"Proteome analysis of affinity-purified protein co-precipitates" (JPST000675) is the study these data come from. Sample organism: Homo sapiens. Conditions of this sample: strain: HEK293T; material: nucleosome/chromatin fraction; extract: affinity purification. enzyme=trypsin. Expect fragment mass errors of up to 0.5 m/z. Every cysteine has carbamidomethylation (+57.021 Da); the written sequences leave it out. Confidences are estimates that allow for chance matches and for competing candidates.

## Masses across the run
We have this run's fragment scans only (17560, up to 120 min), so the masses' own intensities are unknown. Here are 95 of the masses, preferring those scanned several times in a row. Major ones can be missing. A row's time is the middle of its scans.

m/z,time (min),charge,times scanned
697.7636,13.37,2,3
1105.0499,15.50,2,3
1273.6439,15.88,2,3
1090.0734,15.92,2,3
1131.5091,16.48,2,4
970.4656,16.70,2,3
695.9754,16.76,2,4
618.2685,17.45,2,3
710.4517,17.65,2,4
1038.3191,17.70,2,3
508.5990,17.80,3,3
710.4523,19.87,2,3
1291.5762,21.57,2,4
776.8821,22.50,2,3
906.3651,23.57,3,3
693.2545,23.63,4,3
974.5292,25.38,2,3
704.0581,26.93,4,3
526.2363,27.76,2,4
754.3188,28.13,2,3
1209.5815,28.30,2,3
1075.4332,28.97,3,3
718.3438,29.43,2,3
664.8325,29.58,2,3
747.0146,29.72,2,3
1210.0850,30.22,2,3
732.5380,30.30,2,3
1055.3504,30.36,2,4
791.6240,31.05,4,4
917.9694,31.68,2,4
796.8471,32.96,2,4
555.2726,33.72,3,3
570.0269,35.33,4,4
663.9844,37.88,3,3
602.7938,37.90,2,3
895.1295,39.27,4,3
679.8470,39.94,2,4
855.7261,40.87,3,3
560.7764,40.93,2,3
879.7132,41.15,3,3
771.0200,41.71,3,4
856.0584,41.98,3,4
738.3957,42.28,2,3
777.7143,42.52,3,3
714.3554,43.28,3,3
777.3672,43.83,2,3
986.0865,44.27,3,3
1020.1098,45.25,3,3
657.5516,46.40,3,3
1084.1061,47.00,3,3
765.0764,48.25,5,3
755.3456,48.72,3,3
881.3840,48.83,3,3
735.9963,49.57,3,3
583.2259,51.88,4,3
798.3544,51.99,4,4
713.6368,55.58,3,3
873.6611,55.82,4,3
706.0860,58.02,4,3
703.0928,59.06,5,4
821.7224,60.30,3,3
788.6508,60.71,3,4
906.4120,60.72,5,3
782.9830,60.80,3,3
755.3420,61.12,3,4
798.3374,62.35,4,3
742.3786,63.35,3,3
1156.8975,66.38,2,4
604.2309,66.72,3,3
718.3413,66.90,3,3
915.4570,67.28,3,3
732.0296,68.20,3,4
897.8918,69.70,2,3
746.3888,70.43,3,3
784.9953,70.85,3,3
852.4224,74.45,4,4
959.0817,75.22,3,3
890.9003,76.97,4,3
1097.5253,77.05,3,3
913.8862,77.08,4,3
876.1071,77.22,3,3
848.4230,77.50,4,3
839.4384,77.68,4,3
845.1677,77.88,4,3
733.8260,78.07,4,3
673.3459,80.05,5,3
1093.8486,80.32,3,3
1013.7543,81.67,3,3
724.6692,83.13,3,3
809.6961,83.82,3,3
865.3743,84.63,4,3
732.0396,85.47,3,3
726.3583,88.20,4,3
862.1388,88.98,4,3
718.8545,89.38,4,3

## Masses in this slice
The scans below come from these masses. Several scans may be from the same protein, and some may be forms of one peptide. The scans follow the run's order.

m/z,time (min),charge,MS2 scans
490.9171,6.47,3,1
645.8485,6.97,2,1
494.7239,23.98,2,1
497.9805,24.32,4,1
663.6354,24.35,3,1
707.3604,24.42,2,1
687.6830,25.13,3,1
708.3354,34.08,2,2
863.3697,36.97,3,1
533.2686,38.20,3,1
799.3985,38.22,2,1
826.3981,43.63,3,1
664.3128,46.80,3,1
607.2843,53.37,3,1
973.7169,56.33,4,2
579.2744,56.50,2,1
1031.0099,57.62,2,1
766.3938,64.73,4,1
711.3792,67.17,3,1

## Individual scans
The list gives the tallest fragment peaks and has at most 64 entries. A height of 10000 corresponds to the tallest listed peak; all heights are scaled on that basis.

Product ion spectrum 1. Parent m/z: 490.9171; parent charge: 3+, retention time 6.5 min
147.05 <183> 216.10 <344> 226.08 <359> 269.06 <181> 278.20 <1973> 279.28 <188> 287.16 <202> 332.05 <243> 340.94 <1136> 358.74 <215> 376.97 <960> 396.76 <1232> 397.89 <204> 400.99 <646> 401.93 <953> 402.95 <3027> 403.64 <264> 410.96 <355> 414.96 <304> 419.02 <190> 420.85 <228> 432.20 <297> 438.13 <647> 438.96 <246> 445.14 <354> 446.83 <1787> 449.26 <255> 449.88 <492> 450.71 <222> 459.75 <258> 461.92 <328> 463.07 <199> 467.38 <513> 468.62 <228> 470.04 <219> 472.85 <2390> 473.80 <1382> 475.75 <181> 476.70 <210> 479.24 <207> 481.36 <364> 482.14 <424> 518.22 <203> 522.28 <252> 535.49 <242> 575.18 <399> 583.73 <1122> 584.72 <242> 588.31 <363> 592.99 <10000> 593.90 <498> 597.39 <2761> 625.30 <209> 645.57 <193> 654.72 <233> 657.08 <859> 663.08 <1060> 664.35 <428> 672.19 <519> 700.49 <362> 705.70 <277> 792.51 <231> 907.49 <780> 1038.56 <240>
Call: ASKPGTHEKQEMK (confidence 99%)
Peak labels: 147.05 [y1], 278.20 [y2], 287.16 [b3], 396.76 [y6(2+)], 518.22 [y4-NH3], 583.73 [y10-H2O(2+)], 592.99 [y10(2+)], 597.39 [b11(2+)], 657.08 [y11(2+)], 663.08 [b12(2+)], 700.49 [y12(2+)], 792.51 [y6]

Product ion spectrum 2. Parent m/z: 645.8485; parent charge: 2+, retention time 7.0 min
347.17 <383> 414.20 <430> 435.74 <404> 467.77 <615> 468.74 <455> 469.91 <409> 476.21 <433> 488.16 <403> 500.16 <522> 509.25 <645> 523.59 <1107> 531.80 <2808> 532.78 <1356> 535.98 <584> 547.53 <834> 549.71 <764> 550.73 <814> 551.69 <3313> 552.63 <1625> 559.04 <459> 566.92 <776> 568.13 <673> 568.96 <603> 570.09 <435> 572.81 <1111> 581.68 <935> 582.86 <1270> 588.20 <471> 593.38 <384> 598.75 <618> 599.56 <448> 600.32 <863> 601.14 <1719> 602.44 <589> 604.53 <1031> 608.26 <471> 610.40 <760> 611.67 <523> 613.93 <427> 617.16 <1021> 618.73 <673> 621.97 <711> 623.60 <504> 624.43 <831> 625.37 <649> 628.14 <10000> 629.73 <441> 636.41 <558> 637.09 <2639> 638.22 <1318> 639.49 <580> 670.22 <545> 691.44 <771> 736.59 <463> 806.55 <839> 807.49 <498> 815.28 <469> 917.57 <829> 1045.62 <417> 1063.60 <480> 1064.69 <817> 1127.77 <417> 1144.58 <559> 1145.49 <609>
Call: KVEQDSKETVK (confidence 99%)
Peak labels: 347.17 [y3], 476.21 [y4], 523.59 [b9(2+) or y9-H2O(2+)], 572.81 [b10(2+) or y10-H2O(2+)], 600.32 [b5], 604.53 [y5], 637.09 [precursor-H2O(2+)], 691.44 [y6], 806.55 [y7], 807.49 [y7 M+1], 917.57 [y8-NH3], 1063.60 [y9], 1127.77 [b10-NH3]

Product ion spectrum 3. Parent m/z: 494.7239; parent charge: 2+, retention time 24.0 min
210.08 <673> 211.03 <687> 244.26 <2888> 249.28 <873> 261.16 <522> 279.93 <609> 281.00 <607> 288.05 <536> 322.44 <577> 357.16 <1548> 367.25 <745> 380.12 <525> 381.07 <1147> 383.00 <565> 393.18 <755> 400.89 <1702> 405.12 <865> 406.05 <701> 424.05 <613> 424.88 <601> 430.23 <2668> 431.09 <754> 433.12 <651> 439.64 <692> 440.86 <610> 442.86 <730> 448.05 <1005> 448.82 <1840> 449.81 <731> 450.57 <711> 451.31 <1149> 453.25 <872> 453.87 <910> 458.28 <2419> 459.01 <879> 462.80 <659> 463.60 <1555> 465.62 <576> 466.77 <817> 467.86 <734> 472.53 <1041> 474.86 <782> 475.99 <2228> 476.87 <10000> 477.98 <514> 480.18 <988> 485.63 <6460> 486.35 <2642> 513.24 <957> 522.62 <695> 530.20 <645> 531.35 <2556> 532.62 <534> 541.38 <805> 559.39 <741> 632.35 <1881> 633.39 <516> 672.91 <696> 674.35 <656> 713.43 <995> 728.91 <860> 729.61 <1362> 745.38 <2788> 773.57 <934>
Call: [Gln->pyro-Glu]-QNMTTDAPK (confidence 99%)
Peak labels: 244.26 [y2], 357.16 [b3], 458.28 [b4], 485.63 [precursor-H2O(2+)], 531.35 [y5], 559.39 [b5], 632.35 [y6], 633.39 [y6 M+1], 674.35 [b6], 745.38 [b7]

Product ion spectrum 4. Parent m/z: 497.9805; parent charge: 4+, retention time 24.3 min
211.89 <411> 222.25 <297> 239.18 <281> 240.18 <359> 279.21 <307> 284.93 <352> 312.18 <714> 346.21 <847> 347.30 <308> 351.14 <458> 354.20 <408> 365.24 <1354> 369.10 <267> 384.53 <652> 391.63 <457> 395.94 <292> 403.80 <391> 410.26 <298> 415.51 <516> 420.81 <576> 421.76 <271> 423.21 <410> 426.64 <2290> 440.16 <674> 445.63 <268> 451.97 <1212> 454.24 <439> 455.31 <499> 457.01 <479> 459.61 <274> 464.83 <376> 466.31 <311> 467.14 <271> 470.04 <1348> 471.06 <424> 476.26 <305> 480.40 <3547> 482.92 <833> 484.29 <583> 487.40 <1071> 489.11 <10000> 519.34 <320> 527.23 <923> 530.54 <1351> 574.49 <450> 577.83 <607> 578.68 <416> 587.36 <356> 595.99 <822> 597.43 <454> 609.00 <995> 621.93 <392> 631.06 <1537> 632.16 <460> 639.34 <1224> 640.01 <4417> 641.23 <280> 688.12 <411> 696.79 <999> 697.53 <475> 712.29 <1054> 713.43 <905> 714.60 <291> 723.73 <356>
Call: [Gln->pyro-Glu]-QKEEVDSMSKDTTSQHR (confidence 99%)
Peak labels: 240.18 [b2], 312.18 [y2], 365.24 [y6(2+)], 369.10 [b3], 426.64 [y11(3+)], 440.16 [y3], 527.23 [y4], 530.54 [y9(2+)], 595.99 [y10(2+)], 631.06 [b11(2+) or y11-NH3(2+)], 639.34 [y11(2+)], 696.79 [y12(2+)], 712.29 [b6]

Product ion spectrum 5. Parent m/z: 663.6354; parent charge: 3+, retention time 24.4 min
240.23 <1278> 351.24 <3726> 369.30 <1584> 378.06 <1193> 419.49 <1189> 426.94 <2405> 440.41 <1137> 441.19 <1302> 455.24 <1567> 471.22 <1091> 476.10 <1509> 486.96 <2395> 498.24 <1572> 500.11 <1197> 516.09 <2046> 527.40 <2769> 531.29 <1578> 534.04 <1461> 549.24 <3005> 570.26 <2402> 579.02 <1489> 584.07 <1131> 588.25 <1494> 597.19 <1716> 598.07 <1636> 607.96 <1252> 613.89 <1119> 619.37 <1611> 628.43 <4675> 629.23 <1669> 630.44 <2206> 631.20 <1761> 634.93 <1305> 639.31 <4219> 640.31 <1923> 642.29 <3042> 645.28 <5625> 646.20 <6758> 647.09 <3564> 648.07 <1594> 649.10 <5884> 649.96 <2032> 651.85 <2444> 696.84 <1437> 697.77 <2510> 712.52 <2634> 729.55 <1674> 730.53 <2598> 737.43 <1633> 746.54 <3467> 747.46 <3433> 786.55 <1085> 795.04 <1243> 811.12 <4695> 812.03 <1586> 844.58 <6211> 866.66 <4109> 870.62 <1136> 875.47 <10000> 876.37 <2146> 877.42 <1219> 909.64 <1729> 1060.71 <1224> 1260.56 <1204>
The same neutral mass as scan 4, in a different charge state and at about the same time. Recurring here: scan 4's b2, b3, b6, y3, y4, y11(2+), y11(3+) and y12(2+).
Call: [Gln->pyro-Glu]-QKEEVDSMSKDTTSQHR (confidence 99%)
Peak labels: 240.23 [b2], 351.24 [b3-H2O], 369.30 [b3], 426.94 [y11(3+)], 440.41 [y3], 486.96 [y8(2+)], 498.24 [b4 or y13(3+)], 527.40 [y4], 628.43 [y5], 629.23 [y5 M+1], 639.31 [y11(2+)], 696.84 [y12(2+)], 712.52 [b6], 729.55 [y6], 746.54 [y13(2+)], 811.12 [y14(2+)], 844.58 [y7], 875.47 [y15(2+)], 1260.56 [b11]

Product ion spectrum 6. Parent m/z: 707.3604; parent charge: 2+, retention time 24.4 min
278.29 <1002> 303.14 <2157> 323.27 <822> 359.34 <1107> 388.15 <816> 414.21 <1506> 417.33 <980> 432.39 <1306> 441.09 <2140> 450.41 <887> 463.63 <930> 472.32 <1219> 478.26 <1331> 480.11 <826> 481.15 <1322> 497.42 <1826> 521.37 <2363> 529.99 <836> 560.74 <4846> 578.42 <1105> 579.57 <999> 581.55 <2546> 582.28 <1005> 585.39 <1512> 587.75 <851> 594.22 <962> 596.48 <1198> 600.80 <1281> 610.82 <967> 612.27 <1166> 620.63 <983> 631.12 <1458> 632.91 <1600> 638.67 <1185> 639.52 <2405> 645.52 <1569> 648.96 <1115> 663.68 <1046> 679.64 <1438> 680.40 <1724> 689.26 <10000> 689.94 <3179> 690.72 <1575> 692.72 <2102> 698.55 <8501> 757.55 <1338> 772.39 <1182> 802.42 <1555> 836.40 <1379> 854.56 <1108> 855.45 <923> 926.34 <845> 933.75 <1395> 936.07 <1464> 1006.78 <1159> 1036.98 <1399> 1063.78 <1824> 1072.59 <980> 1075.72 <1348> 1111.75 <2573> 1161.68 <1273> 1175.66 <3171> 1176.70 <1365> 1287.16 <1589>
Call: HTIEMIEKEQR (confidence 99%)
Peak labels: 303.14 [y2], 414.21 [y3-H2O], 432.39 [y3], 481.15 [b4], 594.22 [b5-H2O], 612.27 [b5], 689.26 [y5], 698.55 [precursor-H2O(2+)], 802.42 [y6], 836.40 [b7-H2O], 854.56 [b7], 1111.75 [b9], 1175.66 [y9], 1176.70 [y9 M+1]

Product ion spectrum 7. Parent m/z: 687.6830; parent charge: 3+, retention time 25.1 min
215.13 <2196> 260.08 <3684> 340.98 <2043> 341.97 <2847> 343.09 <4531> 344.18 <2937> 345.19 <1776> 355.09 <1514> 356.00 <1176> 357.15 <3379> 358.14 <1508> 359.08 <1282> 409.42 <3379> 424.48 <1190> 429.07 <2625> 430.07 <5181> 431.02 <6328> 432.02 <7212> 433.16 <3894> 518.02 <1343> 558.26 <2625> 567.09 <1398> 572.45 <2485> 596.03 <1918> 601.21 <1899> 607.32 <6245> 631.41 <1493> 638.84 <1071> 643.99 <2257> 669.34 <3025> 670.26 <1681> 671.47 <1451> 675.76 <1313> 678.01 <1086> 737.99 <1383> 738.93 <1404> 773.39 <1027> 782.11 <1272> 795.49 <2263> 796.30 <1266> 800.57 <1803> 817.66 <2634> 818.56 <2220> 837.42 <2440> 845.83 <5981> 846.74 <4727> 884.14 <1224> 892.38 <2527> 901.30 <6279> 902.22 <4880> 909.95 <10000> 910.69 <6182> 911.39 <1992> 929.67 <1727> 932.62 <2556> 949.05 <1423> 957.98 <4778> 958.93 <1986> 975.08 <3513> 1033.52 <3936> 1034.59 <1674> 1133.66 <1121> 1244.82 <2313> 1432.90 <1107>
Call: IEKTDNVEVTDGENKEIK (confidence 99%)
Peak labels: 215.13 [a2], 260.08 [y2], 343.09 [a3], 409.42 [y7(2+)], 567.09 [y10(2+)], 607.32 [y16(3+)], 631.41 [y5 or y11(2+)], 737.99 [y13(2+)], 795.49 [y14(2+)], 800.57 [b7], 817.66 [y7], 845.83 [y15(2+)], 901.30 [b16(2+) or y16-H2O(2+)], 909.95 [y16(2+)], 929.67 [b8], 932.62 [y8], 949.05 [b17-H2O(2+)], 957.98 [b17(2+)], 1033.52 [y9], 1034.59 [y9 M+1], 1244.82 [b11]

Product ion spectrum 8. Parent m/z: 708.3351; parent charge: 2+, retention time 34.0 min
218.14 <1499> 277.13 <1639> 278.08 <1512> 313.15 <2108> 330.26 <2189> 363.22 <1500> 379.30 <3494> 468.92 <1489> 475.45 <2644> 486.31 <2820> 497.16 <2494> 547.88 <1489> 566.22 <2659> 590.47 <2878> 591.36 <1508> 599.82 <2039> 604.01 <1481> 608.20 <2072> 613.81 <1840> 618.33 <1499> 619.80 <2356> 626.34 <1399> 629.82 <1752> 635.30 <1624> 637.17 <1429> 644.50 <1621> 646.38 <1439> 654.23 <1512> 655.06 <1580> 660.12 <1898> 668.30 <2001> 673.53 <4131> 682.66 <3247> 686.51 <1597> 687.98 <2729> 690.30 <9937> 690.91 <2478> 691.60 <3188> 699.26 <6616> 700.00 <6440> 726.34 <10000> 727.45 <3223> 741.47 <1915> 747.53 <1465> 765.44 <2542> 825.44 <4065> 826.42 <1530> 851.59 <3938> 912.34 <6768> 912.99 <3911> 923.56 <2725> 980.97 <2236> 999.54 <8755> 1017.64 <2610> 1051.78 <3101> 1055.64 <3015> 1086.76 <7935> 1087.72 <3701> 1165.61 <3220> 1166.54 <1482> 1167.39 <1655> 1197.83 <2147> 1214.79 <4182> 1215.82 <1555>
Call: NSQSSSVSYLESK (confidence 99%)
Peak labels: 313.15 [b3-NH3], 330.26 [b3], 363.22 [y3], 690.30 [b7], 699.26 [precursor-H2O(2+)], 726.34 [y6], 727.45 [y6 M+1], 825.44 [y7], 826.42 [y7 M+1], 912.34 [y8], 999.54 [y9], 1214.79 [y11], 1215.82 [y11 M+1]

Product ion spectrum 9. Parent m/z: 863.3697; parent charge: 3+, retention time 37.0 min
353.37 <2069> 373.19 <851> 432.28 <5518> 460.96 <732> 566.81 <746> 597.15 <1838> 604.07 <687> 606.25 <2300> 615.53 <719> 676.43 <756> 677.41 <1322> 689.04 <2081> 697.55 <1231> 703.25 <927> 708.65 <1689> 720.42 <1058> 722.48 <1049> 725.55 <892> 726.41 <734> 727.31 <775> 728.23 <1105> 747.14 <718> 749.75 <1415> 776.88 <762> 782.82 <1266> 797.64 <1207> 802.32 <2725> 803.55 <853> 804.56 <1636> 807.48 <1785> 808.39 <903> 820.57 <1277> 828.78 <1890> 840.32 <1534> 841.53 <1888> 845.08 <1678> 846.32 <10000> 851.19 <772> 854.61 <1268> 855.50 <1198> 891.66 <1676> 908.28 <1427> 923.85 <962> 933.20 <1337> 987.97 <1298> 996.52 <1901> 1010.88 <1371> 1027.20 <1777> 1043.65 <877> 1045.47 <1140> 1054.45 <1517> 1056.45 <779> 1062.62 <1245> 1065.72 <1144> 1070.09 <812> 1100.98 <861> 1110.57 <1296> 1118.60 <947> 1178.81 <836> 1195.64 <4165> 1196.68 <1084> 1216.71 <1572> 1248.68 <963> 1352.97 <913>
Call: [Gln->pyro-Glu]-QLQEDQENNLQDNQTSNSSPCR (confidence 90%)
Peak labels: 353.37 [b3], 432.28 [y3], 597.15 [b5], 606.25 [y5], 697.55 [y12(2+)], 720.42 [y6], 725.55 [b6], 776.88 [b13(2+)], 807.48 [y7], 808.39 [y7 M+1], 854.61 [b7], 891.66 [b15(2+)], 908.28 [y8], 996.52 [y17(2+)], 1070.09 [b19-H2O(2+)], 1118.60 [y19(2+) or b20-H2O(2+)], 1195.64 [b10], 1196.68 [b10 M+1]

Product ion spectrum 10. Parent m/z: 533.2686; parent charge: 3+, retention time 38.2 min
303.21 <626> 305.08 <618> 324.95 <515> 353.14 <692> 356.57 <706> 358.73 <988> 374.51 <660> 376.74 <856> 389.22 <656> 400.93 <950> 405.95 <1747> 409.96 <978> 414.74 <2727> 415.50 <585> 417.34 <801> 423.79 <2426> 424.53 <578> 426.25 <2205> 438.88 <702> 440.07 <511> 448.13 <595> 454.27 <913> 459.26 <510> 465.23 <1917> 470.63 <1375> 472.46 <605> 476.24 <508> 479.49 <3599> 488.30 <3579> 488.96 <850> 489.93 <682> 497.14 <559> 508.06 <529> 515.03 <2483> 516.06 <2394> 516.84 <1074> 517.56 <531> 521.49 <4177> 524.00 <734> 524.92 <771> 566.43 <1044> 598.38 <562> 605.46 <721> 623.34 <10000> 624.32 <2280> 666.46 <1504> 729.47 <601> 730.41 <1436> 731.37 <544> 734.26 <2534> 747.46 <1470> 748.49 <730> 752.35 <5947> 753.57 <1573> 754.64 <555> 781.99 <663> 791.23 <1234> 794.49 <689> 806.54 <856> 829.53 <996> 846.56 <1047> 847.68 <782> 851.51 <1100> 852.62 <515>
Call: QKLFTEVEGTCTGK (confidence 99%)
Peak labels: 376.74 [y7(2+)], 414.74 [b7-H2O(2+)], 423.79 [b7(2+)], 426.25 [y8(2+)], 465.23 [y4], 479.49 [b8-H2O(2+)], 488.30 [b8(2+)], 566.43 [y5], 623.34 [y6], 624.32 [y6 M+1], 729.47 [b6-H2O], 730.41 [b6-NH3], 731.37 [b6-NH3 M+1], 747.46 [b6], 748.49 [b6 M+1], 752.35 [y7], 846.56 [b7], 851.51 [y8], 852.62 [y8 M+1]

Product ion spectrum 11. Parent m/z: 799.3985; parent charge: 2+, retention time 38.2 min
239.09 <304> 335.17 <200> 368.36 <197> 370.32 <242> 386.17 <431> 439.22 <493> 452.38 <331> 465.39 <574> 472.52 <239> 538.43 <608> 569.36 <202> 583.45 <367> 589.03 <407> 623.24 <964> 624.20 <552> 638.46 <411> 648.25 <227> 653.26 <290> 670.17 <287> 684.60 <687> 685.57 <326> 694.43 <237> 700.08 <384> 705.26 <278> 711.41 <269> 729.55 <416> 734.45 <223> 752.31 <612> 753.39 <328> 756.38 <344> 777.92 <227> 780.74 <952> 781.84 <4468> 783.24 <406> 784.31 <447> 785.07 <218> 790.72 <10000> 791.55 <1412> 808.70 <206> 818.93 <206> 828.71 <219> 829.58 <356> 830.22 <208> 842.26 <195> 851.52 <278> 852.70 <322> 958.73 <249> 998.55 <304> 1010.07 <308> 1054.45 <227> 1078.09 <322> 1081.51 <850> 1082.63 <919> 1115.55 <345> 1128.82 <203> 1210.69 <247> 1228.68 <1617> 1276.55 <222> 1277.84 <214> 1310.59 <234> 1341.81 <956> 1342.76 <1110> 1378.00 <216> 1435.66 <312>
Same neutral mass as scan 10, in a different charge state and at about the same time. Shared peaks include that scan's y4, y6, y7 and y8.
Call: QKLFTEVEGTCTGK (confidence 99%)
Peak labels: 239.09 [b2-H2O], 370.32 [b3], 465.39 [y4], 623.24 [y6], 729.55 [b6-H2O], 734.45 [y7-H2O], 752.31 [y7], 753.39 [y7 M+1], 790.72 [precursor-H2O(2+)], 829.58 [b7-NH3], 851.52 [y8], 1081.51 [y10], 1115.55 [b10-H2O], 1210.69 [y11-H2O], 1228.68 [y11], 1276.55 [b11-NH3], 1341.81 [y12]

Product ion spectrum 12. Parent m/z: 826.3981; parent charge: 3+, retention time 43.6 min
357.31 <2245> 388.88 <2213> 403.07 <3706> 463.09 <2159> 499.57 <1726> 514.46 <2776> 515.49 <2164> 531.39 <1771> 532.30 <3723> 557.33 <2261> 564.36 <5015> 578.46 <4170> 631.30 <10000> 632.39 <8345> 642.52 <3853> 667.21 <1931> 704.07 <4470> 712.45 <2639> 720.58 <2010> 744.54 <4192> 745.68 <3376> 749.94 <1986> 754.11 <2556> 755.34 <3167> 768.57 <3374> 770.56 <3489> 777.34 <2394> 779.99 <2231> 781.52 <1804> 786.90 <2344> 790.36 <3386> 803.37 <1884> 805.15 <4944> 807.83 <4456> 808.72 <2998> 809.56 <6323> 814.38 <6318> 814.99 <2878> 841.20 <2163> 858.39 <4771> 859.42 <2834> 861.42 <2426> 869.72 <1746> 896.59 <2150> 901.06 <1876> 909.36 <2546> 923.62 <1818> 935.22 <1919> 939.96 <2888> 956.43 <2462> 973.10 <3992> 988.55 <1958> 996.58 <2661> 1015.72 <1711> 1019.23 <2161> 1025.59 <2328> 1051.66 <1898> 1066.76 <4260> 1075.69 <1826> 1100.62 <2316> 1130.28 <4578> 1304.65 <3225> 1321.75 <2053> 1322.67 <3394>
Call: SNVGKGNIDGNVSCSEN[Deamidated]LVANTAR (confidence 50%) or SNVGKGNIDGNVSCSENLVANTAR isolated at M+1 (confidence 35%)
Peak labels (top candidate): 532.30 [y5], 578.46 [b12(2+)], 631.30 [y6], 744.54 [y7], 768.57 [y14(2+)], 770.56 [b8], 858.39 [b17-H2O(2+)], 988.55 [y9], 996.58 [y19(2+)], 1051.66 [y20-H2O(2+)], 1075.69 [y10], 1322.67 [y12]

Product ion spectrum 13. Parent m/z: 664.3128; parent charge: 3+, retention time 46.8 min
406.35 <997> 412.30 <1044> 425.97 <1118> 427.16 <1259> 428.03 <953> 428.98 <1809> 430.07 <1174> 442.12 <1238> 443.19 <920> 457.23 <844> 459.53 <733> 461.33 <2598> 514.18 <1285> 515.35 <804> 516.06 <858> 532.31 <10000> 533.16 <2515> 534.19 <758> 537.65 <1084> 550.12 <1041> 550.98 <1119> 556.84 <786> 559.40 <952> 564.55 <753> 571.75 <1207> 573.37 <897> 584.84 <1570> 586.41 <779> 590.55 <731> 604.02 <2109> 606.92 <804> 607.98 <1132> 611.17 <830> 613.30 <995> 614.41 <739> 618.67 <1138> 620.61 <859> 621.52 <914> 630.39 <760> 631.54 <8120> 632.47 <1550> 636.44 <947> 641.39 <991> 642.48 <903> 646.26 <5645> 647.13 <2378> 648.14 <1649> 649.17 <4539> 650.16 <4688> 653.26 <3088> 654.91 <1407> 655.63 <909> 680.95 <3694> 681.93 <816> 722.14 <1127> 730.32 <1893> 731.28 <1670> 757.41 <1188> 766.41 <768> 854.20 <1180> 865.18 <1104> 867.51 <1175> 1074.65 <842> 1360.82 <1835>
Call: GNIDGNVSCSENLVANTAR (confidence 90%)
Peak labels: 457.23 [b5], 459.53 [b9(2+)], 461.33 [y4], 532.31 [y5], 533.16 [y5 M+1], 631.54 [y6], 632.47 [y6 M+1], 680.95 [b13(2+)], 730.32 [b14(2+)], 757.41 [b8], 854.20 [y16(2+)], 1074.65 [y10]

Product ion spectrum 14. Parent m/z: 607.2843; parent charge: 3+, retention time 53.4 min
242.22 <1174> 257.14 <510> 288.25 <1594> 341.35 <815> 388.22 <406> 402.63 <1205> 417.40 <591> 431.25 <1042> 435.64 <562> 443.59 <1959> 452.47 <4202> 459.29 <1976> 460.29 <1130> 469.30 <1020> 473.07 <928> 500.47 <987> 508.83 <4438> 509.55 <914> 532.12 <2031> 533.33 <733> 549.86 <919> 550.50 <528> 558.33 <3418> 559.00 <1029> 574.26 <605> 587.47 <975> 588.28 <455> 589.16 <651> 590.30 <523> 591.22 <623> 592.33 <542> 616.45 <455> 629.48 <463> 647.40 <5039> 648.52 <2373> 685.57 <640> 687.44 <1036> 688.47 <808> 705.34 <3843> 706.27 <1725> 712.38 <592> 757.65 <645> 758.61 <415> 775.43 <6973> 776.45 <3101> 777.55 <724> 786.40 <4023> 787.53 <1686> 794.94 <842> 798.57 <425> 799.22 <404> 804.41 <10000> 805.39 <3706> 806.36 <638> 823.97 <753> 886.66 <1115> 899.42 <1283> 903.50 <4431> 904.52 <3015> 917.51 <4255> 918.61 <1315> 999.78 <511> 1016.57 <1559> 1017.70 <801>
Call: TMDEDIVIQQDDEIR (confidence 99%)
Peak labels: 288.25 [y2], 388.22 [y6(2+)], 402.63 [b7(2+)], 417.40 [y3], 452.47 [y7(2+)], 459.29 [b8(2+) or b4-H2O], 508.83 [y8(2+)], 558.33 [y9(2+)], 574.26 [b5-H2O], 587.47 [b10(2+)], 647.40 [y5], 648.52 [y5 M+1], 705.34 [b6], 706.27 [b6 M+1], 775.43 [y6], 776.45 [y6 M+1], 804.41 [b7], 805.39 [b7 M+1], 903.50 [y7], 904.52 [y7 M+1], 917.51 [b8], 918.61 [b8 M+1], 1016.57 [y8], 1017.70 [y8 M+1]

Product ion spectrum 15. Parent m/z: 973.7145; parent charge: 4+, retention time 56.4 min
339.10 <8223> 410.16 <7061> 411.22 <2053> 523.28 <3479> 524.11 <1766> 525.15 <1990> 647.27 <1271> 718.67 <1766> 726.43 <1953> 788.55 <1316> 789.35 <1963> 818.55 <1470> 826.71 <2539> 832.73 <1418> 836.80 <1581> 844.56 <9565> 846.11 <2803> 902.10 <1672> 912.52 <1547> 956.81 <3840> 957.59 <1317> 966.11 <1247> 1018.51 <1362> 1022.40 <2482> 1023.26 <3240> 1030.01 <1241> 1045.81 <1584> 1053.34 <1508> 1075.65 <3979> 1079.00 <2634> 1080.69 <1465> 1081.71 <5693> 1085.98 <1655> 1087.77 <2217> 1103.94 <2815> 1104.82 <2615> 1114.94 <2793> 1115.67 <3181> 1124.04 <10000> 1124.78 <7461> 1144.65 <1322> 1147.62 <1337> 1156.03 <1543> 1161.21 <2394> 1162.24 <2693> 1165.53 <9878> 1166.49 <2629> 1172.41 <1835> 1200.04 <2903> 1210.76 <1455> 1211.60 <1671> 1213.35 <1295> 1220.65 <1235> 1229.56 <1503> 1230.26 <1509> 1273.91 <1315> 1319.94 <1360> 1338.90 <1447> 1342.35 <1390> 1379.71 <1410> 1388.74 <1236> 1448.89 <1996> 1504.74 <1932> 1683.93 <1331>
Call: [Gln->pyro-Glu]-QLNAIESTKIESHETANLQDDRNSQSSSVSYLESK (confidence 99%)
Peak labels: 339.10 [b3], 410.16 [b4], 411.22 [b4 M+1], 523.28 [b5], 726.43 [y6], 826.71 [b22(3+)], 912.52 [y8], 1018.51 [y27(3+)], 1022.40 [y18(2+)], 1023.26 [b28(3+)], 1079.00 [y19(2+)], 1081.71 [b10], 1103.94 [b20(2+)], 1114.94 [y20(2+)], 1124.04 [y30(3+)], 1161.21 [b21(2+)], 1165.53 [y21(2+)], 1210.76 [b11], 1220.65 [y22-H2O(2+) or b33(3+)], 1229.56 [y22(2+)]

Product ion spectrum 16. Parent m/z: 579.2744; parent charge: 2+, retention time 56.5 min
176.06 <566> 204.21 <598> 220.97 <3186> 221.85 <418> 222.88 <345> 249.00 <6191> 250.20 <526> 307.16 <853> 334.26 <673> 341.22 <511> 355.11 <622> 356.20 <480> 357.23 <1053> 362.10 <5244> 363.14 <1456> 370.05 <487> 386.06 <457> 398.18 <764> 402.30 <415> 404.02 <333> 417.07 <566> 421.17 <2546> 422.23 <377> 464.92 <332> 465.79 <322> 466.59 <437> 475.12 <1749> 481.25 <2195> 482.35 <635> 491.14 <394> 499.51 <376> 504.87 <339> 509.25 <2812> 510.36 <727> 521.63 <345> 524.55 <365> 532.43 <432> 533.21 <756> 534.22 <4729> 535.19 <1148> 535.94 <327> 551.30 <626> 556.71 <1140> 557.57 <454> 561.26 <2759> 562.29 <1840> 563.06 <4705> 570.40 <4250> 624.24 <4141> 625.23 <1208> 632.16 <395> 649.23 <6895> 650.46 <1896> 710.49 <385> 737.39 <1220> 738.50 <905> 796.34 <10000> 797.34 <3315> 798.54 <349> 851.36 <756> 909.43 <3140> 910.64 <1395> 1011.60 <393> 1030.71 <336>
Call: [Gln->pyro-Glu]-QHLFDLNCK (confidence 99%)
Peak labels: 220.97 [a2], 249.00 [b2], 307.16 [y2], 334.26 [a3], 362.10 [b3], 363.14 [b3 M+1], 421.17 [y3], 422.23 [y3 M+1], 481.25 [a4], 491.14 [b4-H2O], 509.25 [b4], 510.36 [b4 M+1], 534.22 [y4], 535.19 [y4 M+1], 570.40 [precursor-H2O(2+)], 624.24 [b5], 625.23 [b5 M+1], 632.16 [y5-NH3], 649.23 [y5], 737.39 [b6], 796.34 [y6], 797.34 [y6 M+1], 851.36 [b7], 909.43 [y7]

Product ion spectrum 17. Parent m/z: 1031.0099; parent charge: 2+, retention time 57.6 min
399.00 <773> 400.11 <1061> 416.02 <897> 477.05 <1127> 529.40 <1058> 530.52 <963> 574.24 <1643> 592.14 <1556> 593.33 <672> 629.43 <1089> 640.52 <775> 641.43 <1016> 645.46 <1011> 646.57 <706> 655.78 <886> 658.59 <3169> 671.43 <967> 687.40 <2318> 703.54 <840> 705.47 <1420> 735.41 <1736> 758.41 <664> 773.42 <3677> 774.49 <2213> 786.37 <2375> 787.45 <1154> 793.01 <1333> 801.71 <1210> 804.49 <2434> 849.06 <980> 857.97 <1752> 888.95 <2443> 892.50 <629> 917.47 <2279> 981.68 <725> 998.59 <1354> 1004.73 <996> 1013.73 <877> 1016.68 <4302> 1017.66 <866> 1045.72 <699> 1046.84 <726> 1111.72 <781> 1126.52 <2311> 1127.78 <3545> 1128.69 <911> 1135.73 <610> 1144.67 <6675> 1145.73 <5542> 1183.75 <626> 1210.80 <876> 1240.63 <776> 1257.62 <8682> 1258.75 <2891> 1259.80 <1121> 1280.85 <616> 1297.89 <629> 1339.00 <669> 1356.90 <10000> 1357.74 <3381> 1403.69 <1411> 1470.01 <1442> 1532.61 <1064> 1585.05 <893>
Against scan 14, the neutral mass is about 241.17 Da heavier. Recurring here: that scan's b6, b7 and b8. Moved by the same mass: scan 14's y2 to 529.40 (y4 here), y3 to 658.59 (y5 here), y6 to 1016.68 (y8 here), y7 to 1144.67 (y9 here), y8 to 1257.62 (y10 here).
Call: TMDEDIVIQQDDEIRLK (confidence 99%)
Peak labels: 477.05 [b4], 529.40 [y4], 574.24 [b5-H2O], 592.14 [b5], 593.33 [b5 M+1], 629.43 [y10(2+)], 640.52 [y5-H2O], 641.43 [y5-NH3], 658.59 [y5], 687.40 [b6-H2O], 705.47 [b6], 773.42 [y6], 774.49 [y6 M+1], 786.37 [b7-H2O], 787.45 [b7-H2O M+1], 793.01 [y13(2+)], 804.49 [b7], 917.47 [b8], 998.59 [y8-H2O], 1016.68 [y8], 1017.66 [y8 M+1], 1045.72 [b9], 1144.67 [y9], 1145.73 [y9 M+1], 1240.63 [y10-NH3], 1257.62 [y10], 1258.75 [y10 M+1], 1339.00 [y11-H2O], 1356.90 [y11], 1357.74 [y11 M+1], 1403.69 [b12], 1470.01 [y12], 1532.61 [b13], 1585.05 [y13]

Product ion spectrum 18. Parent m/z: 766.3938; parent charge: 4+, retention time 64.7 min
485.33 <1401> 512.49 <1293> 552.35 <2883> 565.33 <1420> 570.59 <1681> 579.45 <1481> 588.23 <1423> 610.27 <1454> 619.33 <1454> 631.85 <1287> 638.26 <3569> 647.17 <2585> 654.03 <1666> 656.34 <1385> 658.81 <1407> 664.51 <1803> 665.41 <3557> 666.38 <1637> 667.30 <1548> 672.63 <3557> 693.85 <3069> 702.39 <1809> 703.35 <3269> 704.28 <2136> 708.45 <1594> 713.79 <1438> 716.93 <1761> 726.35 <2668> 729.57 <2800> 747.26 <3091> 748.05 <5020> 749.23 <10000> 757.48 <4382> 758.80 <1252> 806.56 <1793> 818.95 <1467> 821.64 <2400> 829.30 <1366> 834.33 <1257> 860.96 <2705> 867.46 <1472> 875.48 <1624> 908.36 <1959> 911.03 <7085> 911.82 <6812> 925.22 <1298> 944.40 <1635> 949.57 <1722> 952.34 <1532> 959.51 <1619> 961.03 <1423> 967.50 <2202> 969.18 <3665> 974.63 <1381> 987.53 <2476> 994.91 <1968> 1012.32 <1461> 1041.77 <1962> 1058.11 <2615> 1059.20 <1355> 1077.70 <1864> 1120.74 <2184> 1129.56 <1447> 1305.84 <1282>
Call: GKPPDVSTEAFLTNLSIQSKQEETVESK (confidence 99%)
Peak labels: 647.17 [y11(2+)], 664.51 [b7-NH3], 672.63 [b13(2+)], 729.57 [b14(2+)], 747.26 [y13(2+)], 821.64 [y7], 911.03 [y16(2+)], 949.57 [y8], 1077.70 [y9], 1129.56 [b11]

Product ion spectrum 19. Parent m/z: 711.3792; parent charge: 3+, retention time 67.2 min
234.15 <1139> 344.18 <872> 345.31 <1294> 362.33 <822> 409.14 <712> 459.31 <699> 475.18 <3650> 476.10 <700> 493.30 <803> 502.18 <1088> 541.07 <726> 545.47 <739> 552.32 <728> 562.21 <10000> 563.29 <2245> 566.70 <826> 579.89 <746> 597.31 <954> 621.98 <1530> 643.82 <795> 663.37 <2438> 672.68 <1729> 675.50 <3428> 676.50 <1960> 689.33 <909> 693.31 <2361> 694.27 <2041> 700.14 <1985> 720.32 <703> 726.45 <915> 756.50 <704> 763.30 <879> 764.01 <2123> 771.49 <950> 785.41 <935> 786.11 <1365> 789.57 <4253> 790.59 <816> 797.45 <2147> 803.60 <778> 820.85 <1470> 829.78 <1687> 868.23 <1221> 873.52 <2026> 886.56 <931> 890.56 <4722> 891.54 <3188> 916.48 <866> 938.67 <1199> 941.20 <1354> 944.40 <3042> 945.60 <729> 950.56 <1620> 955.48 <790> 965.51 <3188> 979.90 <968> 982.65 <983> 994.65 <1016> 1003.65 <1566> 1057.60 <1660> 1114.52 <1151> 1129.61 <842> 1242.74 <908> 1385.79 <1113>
Call: GKPPDVSTEAFLTNLSIQSK (confidence 99%)
Peak labels: 234.15 [y2], 344.18 [y3-H2O], 345.31 [y3-NH3], 362.33 [y3], 475.18 [y4], 476.10 [y4 M+1], 545.47 [y5-NH3], 562.21 [y5], 563.29 [y5 M+1], 621.98 [b12(2+)], 663.37 [b7-H2O or b13-H2O(2+)], 672.68 [b13(2+)], 675.50 [y6], 676.50 [y6 M+1], 720.32 [b14-H2O(2+)], 726.45 [y13(2+)], 771.49 [y7-H2O], 786.11 [b15(2+)], 789.57 [y7], 790.59 [y7 M+1], 829.78 [b16(2+)], 868.23 [y16-H2O(2+)], 873.52 [y8-NH3], 890.56 [y8], 891.54 [y8 M+1], 941.20 [b18-H2O(2+)], 982.65 [b10], 1003.65 [y9], 1129.61 [b11], 1242.74 [b12]

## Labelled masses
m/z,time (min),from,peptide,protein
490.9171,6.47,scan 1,ASKPGTHEKQEMK,PHF3
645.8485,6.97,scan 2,KVEQDSKETVK,PHF3
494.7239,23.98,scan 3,[Gln->pyro-Glu]-QNMTTDAPK,PHF3
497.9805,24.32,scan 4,[Gln->pyro-Glu]-QKEEVDSMSKDTTSQHR,PHF3
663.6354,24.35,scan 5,[Gln->pyro-Glu]-QKEEVDSMSKDTTSQHR,PHF3
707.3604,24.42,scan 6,HTIEMIEKEQR,PHF3
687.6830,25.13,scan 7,IEKTDNVEVTDGENKEIK,PHF3
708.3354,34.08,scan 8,NSQSSSVSYLESK,PHF3
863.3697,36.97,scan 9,[Gln->pyro-Glu]-QLQEDQENNLQDNQTSNSSPCR,PHF3
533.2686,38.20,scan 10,QKLFTEVEGTCTGK,POLR2G
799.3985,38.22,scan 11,QKLFTEVEGTCTGK,POLR2G
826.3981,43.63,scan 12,SNVGKGNIDGNVSCSEN[Deamidated]LVANTAR (uncertain),PHF3
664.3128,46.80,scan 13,GNIDGNVSCSENLVANTAR,PHF3
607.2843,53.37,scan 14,TMDEDIVIQQDDEIR,POLR2G
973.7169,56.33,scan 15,[Gln->pyro-Glu]-QLNAIESTKIESHETANLQDDRNSQSSSVSYLESK,PHF3
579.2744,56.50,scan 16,[Gln->pyro-Glu]-QHLFDLNCK,PHF3
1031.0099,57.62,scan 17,TMDEDIVIQQDDEIRLK,POLR2G
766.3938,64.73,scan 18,GKPPDVSTEAFLTNLSIQSKQEETVESK,PHF3
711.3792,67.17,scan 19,GKPPDVSTEAFLTNLSIQSK,PHF3

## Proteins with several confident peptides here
- Scans 1, 2, 3, 4, 5, 6, 7, 8, 9, 12, 13, 15, 16, 18 and 19: 14 peptides of PHD finger protein 3 (PHF3, Q92576). These scans cover residues 317-327, 450-484, 499-507, 890-902, 1033-1043, 1094-1119, 1507-1524, 1562-1589 and 1596-1641 of its 2039 residues.
- Scans 10, 11, 14 and 17: 3 peptides of DNA-directed RNA polymerase II subunit RPB7 (POLR2G, P62487). These scans cover residues 28-41 and 130-146 of its 172 residues.